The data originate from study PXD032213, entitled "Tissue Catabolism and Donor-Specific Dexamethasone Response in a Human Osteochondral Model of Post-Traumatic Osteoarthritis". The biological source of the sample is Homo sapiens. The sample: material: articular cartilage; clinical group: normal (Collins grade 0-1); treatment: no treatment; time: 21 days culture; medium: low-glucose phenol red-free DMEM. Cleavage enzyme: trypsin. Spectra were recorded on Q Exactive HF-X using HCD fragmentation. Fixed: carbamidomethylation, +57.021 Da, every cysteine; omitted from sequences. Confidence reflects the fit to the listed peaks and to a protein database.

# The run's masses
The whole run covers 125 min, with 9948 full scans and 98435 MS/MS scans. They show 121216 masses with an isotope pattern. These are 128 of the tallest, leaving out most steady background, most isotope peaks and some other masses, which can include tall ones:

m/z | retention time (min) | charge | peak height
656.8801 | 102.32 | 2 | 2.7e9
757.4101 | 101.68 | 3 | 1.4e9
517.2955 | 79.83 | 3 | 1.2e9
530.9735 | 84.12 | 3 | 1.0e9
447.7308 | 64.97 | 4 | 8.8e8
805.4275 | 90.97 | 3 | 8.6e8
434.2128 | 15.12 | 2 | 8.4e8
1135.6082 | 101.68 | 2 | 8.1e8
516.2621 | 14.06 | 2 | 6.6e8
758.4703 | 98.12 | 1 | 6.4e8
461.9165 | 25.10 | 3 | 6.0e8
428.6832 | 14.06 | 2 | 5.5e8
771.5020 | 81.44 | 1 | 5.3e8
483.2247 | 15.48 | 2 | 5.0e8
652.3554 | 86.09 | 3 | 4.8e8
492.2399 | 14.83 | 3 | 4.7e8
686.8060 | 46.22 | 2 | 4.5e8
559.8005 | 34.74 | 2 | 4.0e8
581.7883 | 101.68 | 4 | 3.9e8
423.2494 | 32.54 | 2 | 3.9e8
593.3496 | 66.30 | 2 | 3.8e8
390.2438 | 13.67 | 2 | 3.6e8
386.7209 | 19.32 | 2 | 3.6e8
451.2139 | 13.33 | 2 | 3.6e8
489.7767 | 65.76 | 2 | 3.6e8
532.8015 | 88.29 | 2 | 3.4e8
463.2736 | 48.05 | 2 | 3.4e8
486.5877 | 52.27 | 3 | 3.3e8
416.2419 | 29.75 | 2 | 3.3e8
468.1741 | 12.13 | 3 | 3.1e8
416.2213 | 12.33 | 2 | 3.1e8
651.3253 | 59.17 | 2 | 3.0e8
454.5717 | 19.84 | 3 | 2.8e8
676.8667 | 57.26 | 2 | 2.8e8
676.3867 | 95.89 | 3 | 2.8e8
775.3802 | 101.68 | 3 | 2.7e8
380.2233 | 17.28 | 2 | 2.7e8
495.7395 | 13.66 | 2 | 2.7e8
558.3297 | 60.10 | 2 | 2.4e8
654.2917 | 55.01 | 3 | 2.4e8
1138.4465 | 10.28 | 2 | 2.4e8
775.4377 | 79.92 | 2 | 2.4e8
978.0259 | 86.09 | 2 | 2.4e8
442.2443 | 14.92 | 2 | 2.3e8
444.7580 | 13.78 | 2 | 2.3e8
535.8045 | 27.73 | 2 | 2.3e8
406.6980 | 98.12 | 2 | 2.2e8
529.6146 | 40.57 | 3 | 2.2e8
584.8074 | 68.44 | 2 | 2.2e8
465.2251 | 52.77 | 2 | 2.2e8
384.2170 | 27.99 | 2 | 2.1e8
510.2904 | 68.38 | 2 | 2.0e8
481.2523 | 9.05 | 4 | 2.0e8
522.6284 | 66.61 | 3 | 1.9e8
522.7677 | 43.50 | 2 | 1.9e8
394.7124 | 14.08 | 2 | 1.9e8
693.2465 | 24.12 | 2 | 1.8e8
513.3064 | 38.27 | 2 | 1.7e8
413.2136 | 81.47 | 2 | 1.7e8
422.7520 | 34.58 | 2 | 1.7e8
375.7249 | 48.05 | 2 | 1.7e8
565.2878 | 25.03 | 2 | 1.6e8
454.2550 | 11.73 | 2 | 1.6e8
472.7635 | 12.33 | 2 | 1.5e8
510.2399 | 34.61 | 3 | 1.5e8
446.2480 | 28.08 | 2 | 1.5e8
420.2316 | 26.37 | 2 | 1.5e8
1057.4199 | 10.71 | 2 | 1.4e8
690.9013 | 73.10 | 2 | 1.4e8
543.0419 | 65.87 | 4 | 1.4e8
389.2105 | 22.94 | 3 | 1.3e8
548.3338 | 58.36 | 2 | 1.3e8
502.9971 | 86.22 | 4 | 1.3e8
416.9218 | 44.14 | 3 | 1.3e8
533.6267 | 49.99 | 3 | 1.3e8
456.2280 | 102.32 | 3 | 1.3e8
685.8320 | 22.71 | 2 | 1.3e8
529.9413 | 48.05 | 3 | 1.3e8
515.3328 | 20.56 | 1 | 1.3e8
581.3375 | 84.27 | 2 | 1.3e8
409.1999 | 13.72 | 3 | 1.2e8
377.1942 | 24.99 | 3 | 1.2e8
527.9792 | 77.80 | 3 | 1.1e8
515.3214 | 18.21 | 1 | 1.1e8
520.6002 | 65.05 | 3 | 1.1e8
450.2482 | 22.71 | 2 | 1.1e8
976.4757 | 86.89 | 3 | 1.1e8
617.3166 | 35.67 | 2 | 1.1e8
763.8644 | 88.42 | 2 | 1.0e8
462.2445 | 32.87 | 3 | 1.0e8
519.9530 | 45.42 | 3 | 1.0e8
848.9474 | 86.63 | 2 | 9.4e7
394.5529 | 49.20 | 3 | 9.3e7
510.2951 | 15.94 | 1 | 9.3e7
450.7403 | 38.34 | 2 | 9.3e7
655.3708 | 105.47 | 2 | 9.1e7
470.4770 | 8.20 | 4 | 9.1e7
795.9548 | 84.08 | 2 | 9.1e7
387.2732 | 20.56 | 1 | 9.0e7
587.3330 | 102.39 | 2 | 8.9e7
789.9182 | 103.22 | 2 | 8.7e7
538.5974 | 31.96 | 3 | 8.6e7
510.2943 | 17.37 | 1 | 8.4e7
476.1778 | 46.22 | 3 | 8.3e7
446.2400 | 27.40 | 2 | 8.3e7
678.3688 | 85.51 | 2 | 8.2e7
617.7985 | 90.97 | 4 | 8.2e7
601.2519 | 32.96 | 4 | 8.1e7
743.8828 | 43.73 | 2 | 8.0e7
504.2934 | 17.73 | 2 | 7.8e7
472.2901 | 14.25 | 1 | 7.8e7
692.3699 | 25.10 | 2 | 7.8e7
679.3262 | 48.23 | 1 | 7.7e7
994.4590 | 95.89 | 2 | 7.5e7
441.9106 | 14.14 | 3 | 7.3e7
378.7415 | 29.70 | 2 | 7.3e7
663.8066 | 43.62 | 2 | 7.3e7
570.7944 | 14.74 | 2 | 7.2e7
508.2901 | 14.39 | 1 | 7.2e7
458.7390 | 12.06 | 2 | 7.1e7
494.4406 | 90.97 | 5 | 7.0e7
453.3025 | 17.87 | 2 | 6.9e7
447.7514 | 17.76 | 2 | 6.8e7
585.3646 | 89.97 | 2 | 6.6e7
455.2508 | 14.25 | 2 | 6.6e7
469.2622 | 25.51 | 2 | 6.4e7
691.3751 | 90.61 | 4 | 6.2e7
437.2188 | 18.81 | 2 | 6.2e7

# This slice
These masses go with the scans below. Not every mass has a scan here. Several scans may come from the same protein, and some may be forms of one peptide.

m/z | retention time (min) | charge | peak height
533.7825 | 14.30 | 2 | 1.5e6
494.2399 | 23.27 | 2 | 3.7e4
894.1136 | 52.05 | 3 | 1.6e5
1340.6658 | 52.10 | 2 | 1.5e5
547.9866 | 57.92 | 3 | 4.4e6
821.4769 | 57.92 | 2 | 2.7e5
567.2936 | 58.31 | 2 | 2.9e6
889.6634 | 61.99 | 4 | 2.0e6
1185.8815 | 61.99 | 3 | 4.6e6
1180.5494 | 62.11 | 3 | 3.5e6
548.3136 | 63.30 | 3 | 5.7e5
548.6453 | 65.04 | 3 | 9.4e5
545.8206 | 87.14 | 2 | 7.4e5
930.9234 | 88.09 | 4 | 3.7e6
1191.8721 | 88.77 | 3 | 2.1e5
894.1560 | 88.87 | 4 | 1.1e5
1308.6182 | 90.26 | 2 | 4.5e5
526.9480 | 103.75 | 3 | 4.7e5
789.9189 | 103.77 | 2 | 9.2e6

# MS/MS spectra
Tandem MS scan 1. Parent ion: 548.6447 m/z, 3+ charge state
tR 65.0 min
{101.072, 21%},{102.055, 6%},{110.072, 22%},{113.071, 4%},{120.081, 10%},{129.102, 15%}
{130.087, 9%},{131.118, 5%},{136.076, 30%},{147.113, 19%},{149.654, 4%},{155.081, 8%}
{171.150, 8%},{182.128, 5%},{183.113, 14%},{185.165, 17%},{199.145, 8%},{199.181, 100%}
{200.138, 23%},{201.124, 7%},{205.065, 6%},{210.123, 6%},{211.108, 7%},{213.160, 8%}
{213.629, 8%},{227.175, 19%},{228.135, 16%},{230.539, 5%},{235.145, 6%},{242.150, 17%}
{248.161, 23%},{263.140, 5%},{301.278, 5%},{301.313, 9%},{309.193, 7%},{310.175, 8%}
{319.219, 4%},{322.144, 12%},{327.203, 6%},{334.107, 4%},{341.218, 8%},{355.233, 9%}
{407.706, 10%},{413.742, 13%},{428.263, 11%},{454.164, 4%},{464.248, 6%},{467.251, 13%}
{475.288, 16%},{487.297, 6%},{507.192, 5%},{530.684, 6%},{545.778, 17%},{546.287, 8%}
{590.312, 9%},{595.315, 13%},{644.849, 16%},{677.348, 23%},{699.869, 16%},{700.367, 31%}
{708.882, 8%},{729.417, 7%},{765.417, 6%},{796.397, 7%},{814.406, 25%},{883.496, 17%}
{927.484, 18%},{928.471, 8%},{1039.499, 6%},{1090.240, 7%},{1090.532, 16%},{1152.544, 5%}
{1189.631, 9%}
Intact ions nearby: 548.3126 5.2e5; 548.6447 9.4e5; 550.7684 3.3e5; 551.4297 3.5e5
Fragment ions: imm Q (101.072); imm H (110.072); y1-H2O (129.102); y1-NH3 (130.087); imm Y (136.076); y1 (147.113); int VV-CO (171.150); int VV (199.145); a2 (199.181); int QV-CO (200.138); b2 (227.175); int QV (228.135); int VY-CO (235.145); int LQ (242.150); y2 (248.161); int VY (263.140); int QVV (327.203); int LQV (341.218); b3 (355.233); y7++ (407.706); y8++ (464.248); y4 (475.288); y9++ (545.778); y5 (590.312); y10++ (595.315); y11++ (644.849); y6 (677.348); y12-H2O++ (699.869); y12-NH3++ (700.367); y12++ (708.882); y13++ (765.417); y7-H2O (796.397); y7 (814.406); y8 (927.484); y10 (1189.631)
Top candidate: LLQVVYLHSN[Deamidated]NITK picked at isotope +1
Est. probability: 0.90
Could also be: none in contention

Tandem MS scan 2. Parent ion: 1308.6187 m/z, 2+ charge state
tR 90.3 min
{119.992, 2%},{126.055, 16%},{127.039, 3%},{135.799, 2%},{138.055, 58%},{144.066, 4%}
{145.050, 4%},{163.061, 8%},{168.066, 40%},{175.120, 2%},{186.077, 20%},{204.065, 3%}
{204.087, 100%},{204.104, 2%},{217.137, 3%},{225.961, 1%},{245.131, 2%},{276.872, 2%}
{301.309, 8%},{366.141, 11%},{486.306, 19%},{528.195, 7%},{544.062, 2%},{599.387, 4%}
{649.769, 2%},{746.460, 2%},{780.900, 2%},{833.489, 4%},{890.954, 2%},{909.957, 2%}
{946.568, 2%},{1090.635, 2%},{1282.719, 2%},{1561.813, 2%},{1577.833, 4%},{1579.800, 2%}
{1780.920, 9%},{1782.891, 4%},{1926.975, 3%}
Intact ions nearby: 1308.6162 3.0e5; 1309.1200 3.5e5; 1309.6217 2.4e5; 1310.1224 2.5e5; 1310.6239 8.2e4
Fragment ions: HexNAc fragment (138.055); HexNAc fragment (144.066); HexNAc-2H2O (168.066); y1 (175.120); HexNAc-H2O (186.077); HexNAc (204.087); a2 (217.137); b2 (245.131); HexHexNAc (366.141); y4 (486.306); Hex2HexNAc (528.195); y5 (599.387); y6 (746.460); y7 (833.489); Y1++ (890.954); y8 (946.568); y10 (1090.635); Y0 (1577.833); Y1 (1780.920); Y1+Fuc (1926.975)
Top candidate: MIENGSLSFLPTLR plus an N-glycan near 1038 Da; its composition is open
Est. probability: 0.90
Could also be: none in contention

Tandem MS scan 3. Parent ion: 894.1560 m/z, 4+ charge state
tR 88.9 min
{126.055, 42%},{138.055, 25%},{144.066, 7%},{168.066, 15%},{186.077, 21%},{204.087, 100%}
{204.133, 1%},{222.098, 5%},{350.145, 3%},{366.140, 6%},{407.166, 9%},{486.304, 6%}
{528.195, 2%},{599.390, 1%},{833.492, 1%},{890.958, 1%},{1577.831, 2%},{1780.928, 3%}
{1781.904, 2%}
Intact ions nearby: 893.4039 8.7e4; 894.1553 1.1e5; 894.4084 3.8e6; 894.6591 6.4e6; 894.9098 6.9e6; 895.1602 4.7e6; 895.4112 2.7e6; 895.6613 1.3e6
Fragment ions: HexNAc fragment (138.055); HexNAc fragment (144.066); HexNAc-2H2O (168.066); HexNAc-H2O (186.077); HexNAc (204.087); HexHexNAc (366.140); y4 (486.304); Hex2HexNAc (528.195); y5 (599.390); y7 (833.492); Y1++ (890.958); Y0 (1577.831); Y1 (1780.928)
Top candidate: MIENGSLSFLPTLR with an N-glycan of about 1996 Da, composition not settled
Est. probability: 0.90
Could also be: none in contention

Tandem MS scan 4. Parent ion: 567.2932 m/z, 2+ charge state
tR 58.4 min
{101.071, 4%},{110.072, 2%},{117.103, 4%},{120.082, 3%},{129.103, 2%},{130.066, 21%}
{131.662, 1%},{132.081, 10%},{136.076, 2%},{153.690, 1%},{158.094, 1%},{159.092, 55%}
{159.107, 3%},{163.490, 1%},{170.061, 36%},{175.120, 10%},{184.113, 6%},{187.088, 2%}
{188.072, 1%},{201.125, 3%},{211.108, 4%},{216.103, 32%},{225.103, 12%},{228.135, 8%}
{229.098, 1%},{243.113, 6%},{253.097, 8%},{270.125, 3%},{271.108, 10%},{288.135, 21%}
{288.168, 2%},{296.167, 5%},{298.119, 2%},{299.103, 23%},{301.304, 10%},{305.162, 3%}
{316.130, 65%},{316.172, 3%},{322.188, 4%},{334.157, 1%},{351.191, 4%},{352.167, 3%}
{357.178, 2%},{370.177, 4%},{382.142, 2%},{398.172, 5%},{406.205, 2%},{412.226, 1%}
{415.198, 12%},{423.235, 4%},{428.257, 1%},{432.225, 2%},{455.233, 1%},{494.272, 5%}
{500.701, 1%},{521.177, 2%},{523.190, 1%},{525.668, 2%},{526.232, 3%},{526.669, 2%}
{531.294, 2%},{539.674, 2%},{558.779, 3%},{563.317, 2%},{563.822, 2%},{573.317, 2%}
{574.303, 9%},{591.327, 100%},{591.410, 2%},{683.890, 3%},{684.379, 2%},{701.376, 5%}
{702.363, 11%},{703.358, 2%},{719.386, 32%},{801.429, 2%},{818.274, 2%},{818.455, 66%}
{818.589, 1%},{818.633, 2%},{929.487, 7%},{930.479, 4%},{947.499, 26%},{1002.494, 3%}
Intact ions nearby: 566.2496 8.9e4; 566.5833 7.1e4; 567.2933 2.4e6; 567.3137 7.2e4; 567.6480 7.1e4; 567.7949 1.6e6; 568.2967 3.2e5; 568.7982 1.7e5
Fragment ions: imm Q (101.071); imm F (120.082); y1-NH3 (158.094); imm W (159.092); y1 (175.120); int VQ (228.135); a2 (288.135); y5++ (296.167); b2-H2O (298.119); y2-NH3 (305.162); b2 (316.130); y2 (322.188); y6-H2O++ (351.191); int EVQ (357.178); y3-NH3 (406.205); b3 (415.198); y3 (423.235); y4 (494.272); b4-NH3 (526.232); p-NH3++ (558.779); y5-H2O (573.317); y5-NH3 (574.303); y5 (591.327); y6-H2O (701.376); y6-NH3 (702.363); y6 (719.386); y7-NH3 (801.429); y7 (818.455); y8-H2O (929.487); y8-NH3 (930.479); y8 (947.499)
Top candidate: WEVQPATFR
Est. probability: 0.99
Could also be: none in contention

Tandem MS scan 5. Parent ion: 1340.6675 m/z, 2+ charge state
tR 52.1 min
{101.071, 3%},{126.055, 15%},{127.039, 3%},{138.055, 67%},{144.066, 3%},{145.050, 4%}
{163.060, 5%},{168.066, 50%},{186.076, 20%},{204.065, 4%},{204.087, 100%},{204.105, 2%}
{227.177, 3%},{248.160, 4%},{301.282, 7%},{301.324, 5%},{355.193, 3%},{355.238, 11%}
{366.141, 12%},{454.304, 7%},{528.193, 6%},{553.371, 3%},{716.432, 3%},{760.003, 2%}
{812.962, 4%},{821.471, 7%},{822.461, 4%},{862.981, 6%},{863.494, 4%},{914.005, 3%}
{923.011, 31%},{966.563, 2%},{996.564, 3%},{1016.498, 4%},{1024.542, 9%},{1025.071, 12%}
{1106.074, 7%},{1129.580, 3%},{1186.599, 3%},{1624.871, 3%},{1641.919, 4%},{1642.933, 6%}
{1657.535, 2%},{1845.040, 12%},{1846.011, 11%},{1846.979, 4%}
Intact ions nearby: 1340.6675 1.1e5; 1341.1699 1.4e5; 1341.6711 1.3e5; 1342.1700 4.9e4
Fragment ions: imm Q (101.071); HexNAc fragment (138.055); HexNAc fragment (144.066); HexNAc-2H2O (168.066); HexNAc-H2O (186.076); HexNAc (204.087); b2 (227.177); y2 (248.160); b3 (355.238); HexHexNAc (366.141); b4 (454.304); Hex2HexNAc (528.193); b5 (553.371); b6 (716.432); Y0++ (821.471); Y1++ (923.011); b8 (966.563); Y2++ (1024.542); Y4++ (1186.599); Y0 (1641.919); Y0 isotope (1642.933); Y1 (1845.040)
Top candidate: LLQVVYLHSNNITK with an N-glycan of about 1038 Da, composition not settled
Est. probability: 0.90
Could also be: none in contention

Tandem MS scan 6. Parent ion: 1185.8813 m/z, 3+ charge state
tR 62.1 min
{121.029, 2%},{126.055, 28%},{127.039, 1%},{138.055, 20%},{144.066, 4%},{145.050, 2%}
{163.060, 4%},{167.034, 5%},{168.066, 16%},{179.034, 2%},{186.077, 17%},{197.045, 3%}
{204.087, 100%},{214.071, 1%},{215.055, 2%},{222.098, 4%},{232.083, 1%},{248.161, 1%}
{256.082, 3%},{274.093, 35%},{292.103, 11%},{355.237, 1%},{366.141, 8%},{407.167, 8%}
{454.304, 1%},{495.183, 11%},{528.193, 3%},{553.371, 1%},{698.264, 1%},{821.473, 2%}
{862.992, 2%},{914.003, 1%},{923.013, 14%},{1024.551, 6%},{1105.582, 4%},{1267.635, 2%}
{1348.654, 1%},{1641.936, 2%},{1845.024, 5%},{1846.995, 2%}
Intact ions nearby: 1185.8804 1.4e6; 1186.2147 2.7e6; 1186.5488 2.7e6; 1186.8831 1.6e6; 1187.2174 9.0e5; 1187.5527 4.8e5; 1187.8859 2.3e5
Fragment ions: HexNAc fragment (138.055); HexNAc fragment (144.066); HexNAc-2H2O (168.066); HexNAc-H2O (186.077); HexNAc (204.087); y2 (248.161); NeuAc-H2O (274.093); NeuAc (292.103); b3 (355.237); HexHexNAc (366.141); b4 (454.304); Hex2HexNAc (528.193); b5 (553.371); Y0++ (821.473); Y1++ (923.013); Y2++ (1024.551); Y3++ (1105.582); Y5++ (1267.635); Y0 (1641.936); Y1 (1845.024)
Top candidate: LLQVVYLHSNN[Glycan:HexNAc4Hex5NeuAc1]ITK
Est. probability: 0.90
Could also be: none in contention

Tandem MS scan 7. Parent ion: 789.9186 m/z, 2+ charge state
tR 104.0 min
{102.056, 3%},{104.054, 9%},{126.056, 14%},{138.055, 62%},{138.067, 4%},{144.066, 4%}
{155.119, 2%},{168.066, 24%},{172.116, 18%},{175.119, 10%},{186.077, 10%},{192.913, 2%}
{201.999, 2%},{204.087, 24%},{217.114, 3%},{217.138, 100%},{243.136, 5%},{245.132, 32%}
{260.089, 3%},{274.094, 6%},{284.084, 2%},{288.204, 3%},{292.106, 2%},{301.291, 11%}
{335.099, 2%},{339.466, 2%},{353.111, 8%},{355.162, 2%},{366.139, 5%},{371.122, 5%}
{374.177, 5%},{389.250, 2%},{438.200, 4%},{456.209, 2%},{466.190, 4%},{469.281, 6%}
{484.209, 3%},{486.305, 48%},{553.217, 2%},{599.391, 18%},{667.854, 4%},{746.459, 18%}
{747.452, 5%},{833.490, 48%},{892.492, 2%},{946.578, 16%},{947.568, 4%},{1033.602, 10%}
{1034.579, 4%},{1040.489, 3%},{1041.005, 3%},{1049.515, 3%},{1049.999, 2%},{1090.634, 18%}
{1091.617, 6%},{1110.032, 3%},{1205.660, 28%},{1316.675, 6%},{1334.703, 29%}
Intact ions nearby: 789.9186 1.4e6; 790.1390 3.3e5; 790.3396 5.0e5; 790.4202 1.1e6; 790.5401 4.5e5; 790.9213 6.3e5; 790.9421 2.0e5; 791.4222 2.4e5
Fragment ions: imm E (102.056); imm M (104.054); y1 (175.119); a2 (217.138); int IE (243.136); b2 (245.132); int N[Deamidated]GS (260.089); y2 (288.204); b3 (374.177); y3 (389.250); y4-NH3 (469.281); y4 (486.305); y5 (599.391); y12++ (667.854); y6 (746.459); y7 (833.490); y8 (946.578); y9 (1033.602); y10 (1090.634); y11 (1205.660); y12-H2O (1316.675); y12 (1334.703)
Top candidate: MIEN[Deamidated]GSLSFLPTLR
Est. probability: 0.40
Could also be: anything else, probability 0.60

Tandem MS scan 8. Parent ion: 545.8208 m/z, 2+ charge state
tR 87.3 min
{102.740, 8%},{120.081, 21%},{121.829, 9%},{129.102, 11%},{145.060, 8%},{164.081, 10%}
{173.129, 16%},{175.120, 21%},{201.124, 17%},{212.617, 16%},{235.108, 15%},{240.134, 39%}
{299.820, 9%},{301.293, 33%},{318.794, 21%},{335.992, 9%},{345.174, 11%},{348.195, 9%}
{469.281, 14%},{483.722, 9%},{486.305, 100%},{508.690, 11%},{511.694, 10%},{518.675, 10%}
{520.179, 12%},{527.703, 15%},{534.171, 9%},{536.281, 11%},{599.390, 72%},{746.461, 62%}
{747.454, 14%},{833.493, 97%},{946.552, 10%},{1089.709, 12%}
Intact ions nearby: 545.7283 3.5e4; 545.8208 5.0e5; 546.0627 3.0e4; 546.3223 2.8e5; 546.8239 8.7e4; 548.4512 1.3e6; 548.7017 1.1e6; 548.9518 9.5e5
Fragment ions: imm F (120.081); b2 (145.060); int SL-CO (173.129); y1 (175.120); int SL (201.124); int SF (235.108); b3-H2O (240.134); b4 (345.174); int LSF (348.195); y4-NH3 (469.281); y4 (486.305); y5 (599.390); y6 (746.461); y7 (833.493)
Top candidate: GSLSFLPTLR
Est. probability: 0.99
Could also be: none in contention

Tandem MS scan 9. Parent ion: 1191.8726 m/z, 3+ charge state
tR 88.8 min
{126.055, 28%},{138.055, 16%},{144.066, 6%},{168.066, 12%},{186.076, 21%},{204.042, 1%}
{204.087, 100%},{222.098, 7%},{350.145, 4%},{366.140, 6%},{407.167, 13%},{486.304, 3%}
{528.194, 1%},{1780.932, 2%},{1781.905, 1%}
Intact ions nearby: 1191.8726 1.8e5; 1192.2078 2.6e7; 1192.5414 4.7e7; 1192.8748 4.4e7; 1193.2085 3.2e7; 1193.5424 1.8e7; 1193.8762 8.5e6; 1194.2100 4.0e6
Fragment ions: none
Top candidate: no peptide assigned

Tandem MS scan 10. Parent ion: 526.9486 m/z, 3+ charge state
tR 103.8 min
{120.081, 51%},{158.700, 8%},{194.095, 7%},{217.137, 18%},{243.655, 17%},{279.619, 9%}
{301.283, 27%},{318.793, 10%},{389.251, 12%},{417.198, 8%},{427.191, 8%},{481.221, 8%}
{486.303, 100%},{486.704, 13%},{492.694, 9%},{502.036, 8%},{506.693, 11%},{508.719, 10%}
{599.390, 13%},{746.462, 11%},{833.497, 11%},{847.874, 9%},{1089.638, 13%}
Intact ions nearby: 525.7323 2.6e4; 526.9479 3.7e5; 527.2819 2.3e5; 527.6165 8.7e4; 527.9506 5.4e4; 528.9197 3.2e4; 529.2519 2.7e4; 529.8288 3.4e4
Compared with scan 8, this peptide measures about 488.20 Da heavier. The peaks in common include scan 8's y4, y5, y6 and y7.
Fragment ions: imm F (120.081); a2 (217.137); y4++ (243.655); y3 (389.251); y4 (486.303); y5 (599.390); y6 (746.462); y7 (833.497)
Top candidate: MIEN[Deamidated]GSLSFLPTLR
Est. probability: 0.85
Could also be: anything else, probability 0.15

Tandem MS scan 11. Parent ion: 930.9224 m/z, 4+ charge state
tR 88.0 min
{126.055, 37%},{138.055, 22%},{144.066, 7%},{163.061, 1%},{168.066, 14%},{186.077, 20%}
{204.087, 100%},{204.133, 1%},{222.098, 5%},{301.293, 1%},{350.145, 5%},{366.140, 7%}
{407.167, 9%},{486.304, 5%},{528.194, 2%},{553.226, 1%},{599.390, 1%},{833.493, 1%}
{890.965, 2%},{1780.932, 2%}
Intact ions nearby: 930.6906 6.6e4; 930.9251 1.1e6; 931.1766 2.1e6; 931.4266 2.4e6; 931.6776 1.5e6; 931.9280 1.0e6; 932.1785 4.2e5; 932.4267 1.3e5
Fragment ions: none
Top candidate: no confident match

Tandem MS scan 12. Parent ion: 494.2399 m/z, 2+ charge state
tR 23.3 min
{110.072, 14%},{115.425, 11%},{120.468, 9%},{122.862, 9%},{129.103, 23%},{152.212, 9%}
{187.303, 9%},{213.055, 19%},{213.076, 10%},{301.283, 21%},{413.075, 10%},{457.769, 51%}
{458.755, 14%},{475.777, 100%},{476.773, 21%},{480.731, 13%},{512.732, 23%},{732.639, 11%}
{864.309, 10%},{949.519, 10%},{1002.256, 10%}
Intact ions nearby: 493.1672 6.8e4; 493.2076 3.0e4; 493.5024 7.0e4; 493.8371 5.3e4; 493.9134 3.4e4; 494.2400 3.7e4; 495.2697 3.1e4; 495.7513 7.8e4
Fragment ions: none
Top candidate: no reliable match

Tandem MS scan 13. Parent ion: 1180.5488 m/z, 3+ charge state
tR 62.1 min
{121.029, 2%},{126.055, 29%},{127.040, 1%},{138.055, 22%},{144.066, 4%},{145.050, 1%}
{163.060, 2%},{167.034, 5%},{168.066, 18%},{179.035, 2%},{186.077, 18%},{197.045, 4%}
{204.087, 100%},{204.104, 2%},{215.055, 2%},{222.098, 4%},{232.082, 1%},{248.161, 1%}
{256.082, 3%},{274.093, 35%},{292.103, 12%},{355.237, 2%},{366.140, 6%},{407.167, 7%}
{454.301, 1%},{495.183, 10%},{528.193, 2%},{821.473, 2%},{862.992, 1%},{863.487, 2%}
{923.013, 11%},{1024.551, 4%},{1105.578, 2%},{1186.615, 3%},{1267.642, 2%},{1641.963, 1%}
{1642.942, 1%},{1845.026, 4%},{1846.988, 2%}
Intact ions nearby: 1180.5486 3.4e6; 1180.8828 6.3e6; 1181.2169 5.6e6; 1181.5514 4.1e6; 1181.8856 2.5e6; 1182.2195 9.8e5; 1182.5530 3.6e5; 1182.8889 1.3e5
Fragment ions: HexNAc fragment (138.055); HexNAc fragment (144.066); HexNAc-2H2O (168.066); HexNAc-H2O (186.077); HexNAc (204.087); y2 (248.161); NeuAc-H2O (274.093); NeuAc (292.103); b3 (355.237); HexHexNAc (366.140); b4 (454.301); Hex2HexNAc (528.193); Y0++ (821.473); Y1++ (923.013); Y2++ (1024.551); Y3++ (1105.578); Y4++ (1186.615); Y5++ (1267.642); Y0 (1641.963); Y1 (1845.026)
Top candidate: LLQVVYLHSNNITK with an N-glycan of about 1898 Da, composition not settled
Est. probability: 0.90
Could also be: none in contention

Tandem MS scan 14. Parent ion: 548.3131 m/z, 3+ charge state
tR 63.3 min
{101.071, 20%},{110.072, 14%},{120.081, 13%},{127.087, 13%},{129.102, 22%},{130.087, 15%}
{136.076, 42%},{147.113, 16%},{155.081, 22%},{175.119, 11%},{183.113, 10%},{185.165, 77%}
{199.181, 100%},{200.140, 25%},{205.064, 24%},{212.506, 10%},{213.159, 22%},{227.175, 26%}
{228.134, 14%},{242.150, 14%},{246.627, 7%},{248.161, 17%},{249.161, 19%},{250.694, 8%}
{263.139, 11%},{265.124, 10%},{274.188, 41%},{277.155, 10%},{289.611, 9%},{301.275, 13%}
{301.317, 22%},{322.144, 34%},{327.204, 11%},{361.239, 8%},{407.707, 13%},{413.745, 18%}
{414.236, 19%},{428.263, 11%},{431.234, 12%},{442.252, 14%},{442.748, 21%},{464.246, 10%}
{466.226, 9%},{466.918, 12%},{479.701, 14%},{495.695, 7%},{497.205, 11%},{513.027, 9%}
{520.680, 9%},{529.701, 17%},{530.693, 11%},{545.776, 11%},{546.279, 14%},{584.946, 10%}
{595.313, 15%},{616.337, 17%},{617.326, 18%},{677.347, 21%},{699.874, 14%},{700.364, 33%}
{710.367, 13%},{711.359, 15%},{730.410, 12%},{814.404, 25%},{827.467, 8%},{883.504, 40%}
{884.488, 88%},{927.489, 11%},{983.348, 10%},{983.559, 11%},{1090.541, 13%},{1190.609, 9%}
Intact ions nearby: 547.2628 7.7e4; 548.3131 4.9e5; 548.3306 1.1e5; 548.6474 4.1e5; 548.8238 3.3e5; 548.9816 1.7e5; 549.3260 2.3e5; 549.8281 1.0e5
Fragment ions: imm Q (101.071); imm H (110.072); y1-H2O (129.102); y1-NH3 (130.087); imm Y (136.076); y1 (147.113); a2 (199.181); b2 (227.175); y2 (248.161); int QVV (327.204); y7++ (407.707); y8++ (464.246); y9++ (545.776); y9++ isotope (546.279); y10++ (595.313); y6 (677.347); y12-H2O++ (699.874); y12-NH3++ (700.364); y7 (814.404); y8 (927.489); y9 (1090.541)
Top candidate: LLQVVYLHSNN[Deamidated]ITK
Est. probability: 0.55
Could also be: LLQVVYLHSN[Deamidated]NITK, probability 0.40
The site of the modification is ambiguous.

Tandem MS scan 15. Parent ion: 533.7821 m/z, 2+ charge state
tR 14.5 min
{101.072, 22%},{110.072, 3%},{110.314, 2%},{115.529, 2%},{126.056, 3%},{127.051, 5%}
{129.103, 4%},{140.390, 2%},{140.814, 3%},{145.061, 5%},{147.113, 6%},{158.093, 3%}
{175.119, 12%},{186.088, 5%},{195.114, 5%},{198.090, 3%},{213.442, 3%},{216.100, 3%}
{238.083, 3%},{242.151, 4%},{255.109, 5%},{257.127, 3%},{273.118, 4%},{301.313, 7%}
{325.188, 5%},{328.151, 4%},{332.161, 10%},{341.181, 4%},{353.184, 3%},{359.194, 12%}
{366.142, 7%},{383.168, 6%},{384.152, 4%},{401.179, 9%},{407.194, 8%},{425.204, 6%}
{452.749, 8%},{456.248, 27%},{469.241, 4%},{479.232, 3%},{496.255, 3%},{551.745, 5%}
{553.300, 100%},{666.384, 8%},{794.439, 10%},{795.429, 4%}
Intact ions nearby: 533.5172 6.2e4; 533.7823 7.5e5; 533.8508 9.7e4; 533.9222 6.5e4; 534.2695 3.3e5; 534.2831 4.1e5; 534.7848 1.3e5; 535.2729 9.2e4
Fragment ions: imm Q (101.072); b2-H2O (127.051); y1-H2O (129.103); b2 (145.061); y1 (147.113); int QG-CO (158.093); int QG (186.088); int PP (195.114); int SQ-H2O (198.090); int SQ (216.100); int GAI (242.151); b3-H2O (255.109); int QGA (257.127); b3 (273.118); y3-H2O (341.181); y3 (359.194); b5-H2O (383.168); b5-NH3 (384.152); b5 (401.179); int PPPD (407.194); y9-H2O++ (452.749); y4 (456.248); b6-H2O (496.255); y5 (553.300); y6 (666.384); y8 (794.439)
Top candidate: GSQGAIPPPDK
Est. probability: 0.99
Could also be: none in contention

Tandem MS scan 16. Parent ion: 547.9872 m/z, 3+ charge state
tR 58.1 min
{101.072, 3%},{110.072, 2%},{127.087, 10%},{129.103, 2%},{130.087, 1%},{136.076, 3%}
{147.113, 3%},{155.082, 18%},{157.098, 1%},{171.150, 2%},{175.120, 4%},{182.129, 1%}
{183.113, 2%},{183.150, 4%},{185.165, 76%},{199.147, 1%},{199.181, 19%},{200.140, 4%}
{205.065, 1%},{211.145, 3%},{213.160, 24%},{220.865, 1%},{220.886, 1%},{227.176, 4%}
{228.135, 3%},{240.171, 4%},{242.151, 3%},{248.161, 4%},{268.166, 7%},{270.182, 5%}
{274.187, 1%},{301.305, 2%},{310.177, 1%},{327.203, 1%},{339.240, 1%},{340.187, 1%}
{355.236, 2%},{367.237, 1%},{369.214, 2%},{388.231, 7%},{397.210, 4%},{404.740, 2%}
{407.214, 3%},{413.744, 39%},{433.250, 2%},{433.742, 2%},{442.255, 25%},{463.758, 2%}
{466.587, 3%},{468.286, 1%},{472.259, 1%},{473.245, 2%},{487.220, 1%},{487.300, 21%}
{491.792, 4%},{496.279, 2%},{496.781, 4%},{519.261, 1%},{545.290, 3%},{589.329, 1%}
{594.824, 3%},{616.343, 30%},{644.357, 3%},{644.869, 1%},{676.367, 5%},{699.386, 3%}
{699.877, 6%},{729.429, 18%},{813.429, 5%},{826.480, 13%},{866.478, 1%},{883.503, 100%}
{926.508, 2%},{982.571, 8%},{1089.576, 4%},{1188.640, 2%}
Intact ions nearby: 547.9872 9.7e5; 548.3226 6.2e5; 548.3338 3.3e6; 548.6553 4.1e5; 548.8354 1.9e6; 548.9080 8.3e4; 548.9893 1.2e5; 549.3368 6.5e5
Fragment ions: imm Q (101.072); imm H (110.072); y1-H2O (129.103); y1-NH3 (130.087); imm Y (136.076); y1 (147.113); a2 (199.181); b2 (227.176); y2 (248.161); b3 (355.236); y7++ (407.214); y8++ (463.758); y9++ (545.290); y5 (589.329); y10++ (594.824); y11++ (644.357); y6 (676.367); y12-H2O++ (699.386); y12-NH3++ (699.877); y7 (813.429); y8 (926.508); y9 (1089.576); y10 (1188.640)
Top candidate: LLQVVYLHSNNITK
Est. probability: 0.90
Could also be: none in contention
Further peaks fit a co-eluting peptide: IVGPLEVNVR [z=2] - y1 (175.120); b2 (213.160); b3 (270.182); y2 (274.187); b4 (367.237); y3 (388.231); y4 (487.300); y5 (616.343); y6 (729.429); y7 (826.480); y8 (883.503); y9 (982.571)

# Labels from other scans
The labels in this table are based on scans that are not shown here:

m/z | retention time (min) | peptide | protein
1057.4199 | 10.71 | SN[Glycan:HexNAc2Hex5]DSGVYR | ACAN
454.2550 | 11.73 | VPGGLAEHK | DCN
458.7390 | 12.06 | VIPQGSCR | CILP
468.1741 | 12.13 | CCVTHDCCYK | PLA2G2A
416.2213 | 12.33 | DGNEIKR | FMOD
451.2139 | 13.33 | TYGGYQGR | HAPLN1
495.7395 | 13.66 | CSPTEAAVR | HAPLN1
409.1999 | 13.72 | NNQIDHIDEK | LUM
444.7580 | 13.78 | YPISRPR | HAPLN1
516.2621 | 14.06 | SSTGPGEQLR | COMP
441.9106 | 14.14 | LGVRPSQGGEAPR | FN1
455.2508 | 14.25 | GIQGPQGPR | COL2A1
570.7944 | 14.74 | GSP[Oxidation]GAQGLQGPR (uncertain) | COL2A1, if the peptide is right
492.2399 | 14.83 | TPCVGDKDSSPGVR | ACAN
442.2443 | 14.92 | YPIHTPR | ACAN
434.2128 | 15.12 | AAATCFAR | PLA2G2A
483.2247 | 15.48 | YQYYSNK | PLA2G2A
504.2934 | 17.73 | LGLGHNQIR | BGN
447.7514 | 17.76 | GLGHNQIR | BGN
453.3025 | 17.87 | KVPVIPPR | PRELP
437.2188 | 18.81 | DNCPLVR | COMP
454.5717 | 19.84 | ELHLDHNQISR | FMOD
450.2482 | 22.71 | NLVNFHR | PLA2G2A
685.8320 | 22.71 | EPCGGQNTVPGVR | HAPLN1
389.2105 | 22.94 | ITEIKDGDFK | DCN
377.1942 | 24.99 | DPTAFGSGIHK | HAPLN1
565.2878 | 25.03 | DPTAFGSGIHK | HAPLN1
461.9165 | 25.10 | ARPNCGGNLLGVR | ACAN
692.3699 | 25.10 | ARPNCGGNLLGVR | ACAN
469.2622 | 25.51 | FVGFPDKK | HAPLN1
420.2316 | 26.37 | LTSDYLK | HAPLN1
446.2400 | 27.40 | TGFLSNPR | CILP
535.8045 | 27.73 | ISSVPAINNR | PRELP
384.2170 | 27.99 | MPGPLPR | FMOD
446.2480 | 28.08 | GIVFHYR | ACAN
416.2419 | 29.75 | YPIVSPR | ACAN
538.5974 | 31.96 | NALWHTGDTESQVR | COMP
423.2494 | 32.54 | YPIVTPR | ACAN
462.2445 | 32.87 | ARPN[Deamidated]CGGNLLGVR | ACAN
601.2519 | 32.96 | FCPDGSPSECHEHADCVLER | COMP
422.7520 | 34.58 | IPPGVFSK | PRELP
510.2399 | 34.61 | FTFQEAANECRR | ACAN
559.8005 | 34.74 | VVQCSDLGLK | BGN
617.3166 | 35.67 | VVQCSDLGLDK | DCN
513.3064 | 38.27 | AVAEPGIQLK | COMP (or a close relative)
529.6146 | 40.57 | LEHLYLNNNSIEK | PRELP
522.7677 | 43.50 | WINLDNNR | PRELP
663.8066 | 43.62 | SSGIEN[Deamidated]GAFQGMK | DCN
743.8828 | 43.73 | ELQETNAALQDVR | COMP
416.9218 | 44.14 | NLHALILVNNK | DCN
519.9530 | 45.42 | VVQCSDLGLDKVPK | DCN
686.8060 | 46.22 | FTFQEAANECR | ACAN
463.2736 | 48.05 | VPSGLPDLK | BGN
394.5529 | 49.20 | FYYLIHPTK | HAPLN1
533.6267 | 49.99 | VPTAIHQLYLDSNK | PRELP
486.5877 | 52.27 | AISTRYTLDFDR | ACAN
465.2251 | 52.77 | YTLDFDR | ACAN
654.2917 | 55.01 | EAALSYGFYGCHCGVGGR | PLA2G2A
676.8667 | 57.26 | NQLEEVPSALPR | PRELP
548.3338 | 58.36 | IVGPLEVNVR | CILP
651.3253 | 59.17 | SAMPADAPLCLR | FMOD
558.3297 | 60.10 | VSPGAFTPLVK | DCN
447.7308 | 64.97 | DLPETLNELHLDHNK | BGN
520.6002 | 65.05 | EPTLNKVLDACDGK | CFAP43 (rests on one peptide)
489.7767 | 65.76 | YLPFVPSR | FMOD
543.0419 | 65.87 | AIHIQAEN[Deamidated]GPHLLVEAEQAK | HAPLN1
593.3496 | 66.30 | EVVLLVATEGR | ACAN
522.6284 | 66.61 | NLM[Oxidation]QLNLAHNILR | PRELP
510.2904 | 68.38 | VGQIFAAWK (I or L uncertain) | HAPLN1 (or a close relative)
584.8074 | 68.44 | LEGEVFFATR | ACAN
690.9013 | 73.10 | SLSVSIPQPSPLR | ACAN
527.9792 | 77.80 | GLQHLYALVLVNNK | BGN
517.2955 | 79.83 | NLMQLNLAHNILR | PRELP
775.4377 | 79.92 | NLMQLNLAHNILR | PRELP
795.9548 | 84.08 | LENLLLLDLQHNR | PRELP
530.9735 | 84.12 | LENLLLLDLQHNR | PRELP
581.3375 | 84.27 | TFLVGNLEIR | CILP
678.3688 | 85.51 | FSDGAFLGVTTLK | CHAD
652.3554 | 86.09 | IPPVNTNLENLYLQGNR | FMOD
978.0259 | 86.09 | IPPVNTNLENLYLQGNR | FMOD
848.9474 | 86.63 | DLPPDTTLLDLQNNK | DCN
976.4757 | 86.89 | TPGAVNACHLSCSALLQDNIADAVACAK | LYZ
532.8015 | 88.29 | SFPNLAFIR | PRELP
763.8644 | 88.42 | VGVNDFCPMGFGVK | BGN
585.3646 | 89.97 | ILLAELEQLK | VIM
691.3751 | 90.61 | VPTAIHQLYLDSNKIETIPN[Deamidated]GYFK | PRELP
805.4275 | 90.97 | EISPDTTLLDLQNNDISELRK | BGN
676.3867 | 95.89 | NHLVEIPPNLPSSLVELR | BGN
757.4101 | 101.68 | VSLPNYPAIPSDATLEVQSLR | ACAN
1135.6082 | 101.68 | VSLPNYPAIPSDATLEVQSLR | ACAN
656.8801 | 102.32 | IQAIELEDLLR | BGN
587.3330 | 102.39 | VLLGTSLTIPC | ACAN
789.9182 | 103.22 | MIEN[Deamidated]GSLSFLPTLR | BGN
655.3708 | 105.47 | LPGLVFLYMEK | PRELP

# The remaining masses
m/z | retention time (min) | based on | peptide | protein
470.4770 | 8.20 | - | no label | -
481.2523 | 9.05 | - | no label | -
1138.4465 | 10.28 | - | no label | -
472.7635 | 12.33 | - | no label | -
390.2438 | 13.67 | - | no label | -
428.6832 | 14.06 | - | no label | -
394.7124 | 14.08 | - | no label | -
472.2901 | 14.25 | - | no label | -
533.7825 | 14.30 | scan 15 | GSQGAIPPPDK | GREM1
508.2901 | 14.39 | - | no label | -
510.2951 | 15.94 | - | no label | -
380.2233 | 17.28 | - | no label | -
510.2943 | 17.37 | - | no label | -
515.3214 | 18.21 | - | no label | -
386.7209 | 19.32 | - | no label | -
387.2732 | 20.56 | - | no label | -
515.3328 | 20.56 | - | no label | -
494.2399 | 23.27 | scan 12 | no label | -
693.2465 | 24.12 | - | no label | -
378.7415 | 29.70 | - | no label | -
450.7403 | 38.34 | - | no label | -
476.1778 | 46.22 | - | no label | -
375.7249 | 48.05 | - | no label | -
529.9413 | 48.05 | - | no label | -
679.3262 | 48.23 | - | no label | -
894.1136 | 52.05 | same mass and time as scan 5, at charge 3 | LLQVVYLHSNNITK with an N-glycan of about 1038 Da, composition not settled | BGN
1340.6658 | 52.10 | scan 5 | LLQVVYLHSNNITK plus an N-glycan near 1038 Da; its composition is open | BGN
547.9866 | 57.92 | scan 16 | LLQVVYLHSNNITK | BGN
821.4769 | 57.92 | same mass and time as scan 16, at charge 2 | LLQVVYLHSNNITK | BGN
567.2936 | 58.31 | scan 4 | WEVQPATFR | BGN
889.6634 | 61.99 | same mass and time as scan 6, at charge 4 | LLQVVYLHSNN[Glycan:HexNAc4Hex5NeuAc1]ITK | BGN
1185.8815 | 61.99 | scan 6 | LLQVVYLHSNN[Glycan:HexNAc4Hex5NeuAc1]ITK | BGN
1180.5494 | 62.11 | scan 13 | LLQVVYLHSNNITK, glycosylated (about 1898 Da of glycan, composition uncertain) | BGN
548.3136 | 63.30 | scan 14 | LLQVVYLHSNN[Deamidated]ITK (site uncertain) | BGN
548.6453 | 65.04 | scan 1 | LLQVVYLHSN[Deamidated]NITK picked at isotope +1 | BGN
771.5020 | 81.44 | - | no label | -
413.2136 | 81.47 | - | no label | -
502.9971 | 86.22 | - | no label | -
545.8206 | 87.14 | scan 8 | GSLSFLPTLR | BGN
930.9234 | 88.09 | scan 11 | no label | -
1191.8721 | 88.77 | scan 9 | no label | -
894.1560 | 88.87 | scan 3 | MIENGSLSFLPTLR plus an N-glycan near 1996 Da; its composition is open | BGN
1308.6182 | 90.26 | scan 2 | MIENGSLSFLPTLR carrying about 1038 Da of N-glycan of unsettled composition | BGN
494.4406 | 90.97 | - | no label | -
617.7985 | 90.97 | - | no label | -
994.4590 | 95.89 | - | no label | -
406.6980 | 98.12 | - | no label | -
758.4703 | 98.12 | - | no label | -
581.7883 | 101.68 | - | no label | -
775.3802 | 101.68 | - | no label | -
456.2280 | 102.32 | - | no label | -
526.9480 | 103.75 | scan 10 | MIEN[Deamidated]GSLSFLPTLR | BGN
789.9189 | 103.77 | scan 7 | MIEN[Deamidated]GSLSFLPTLR (only a guess) | BGN, if the peptide is right

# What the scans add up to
- Scans 1, 2, 3, 4, 5, 6, 8, 10, 13, 14 and 16: 4 peptides of Biglycan (BGN, P21810). These scans cover residues 267-280, 301-314 and 345-353 of its 368 residues. Scan 7 may belong here too.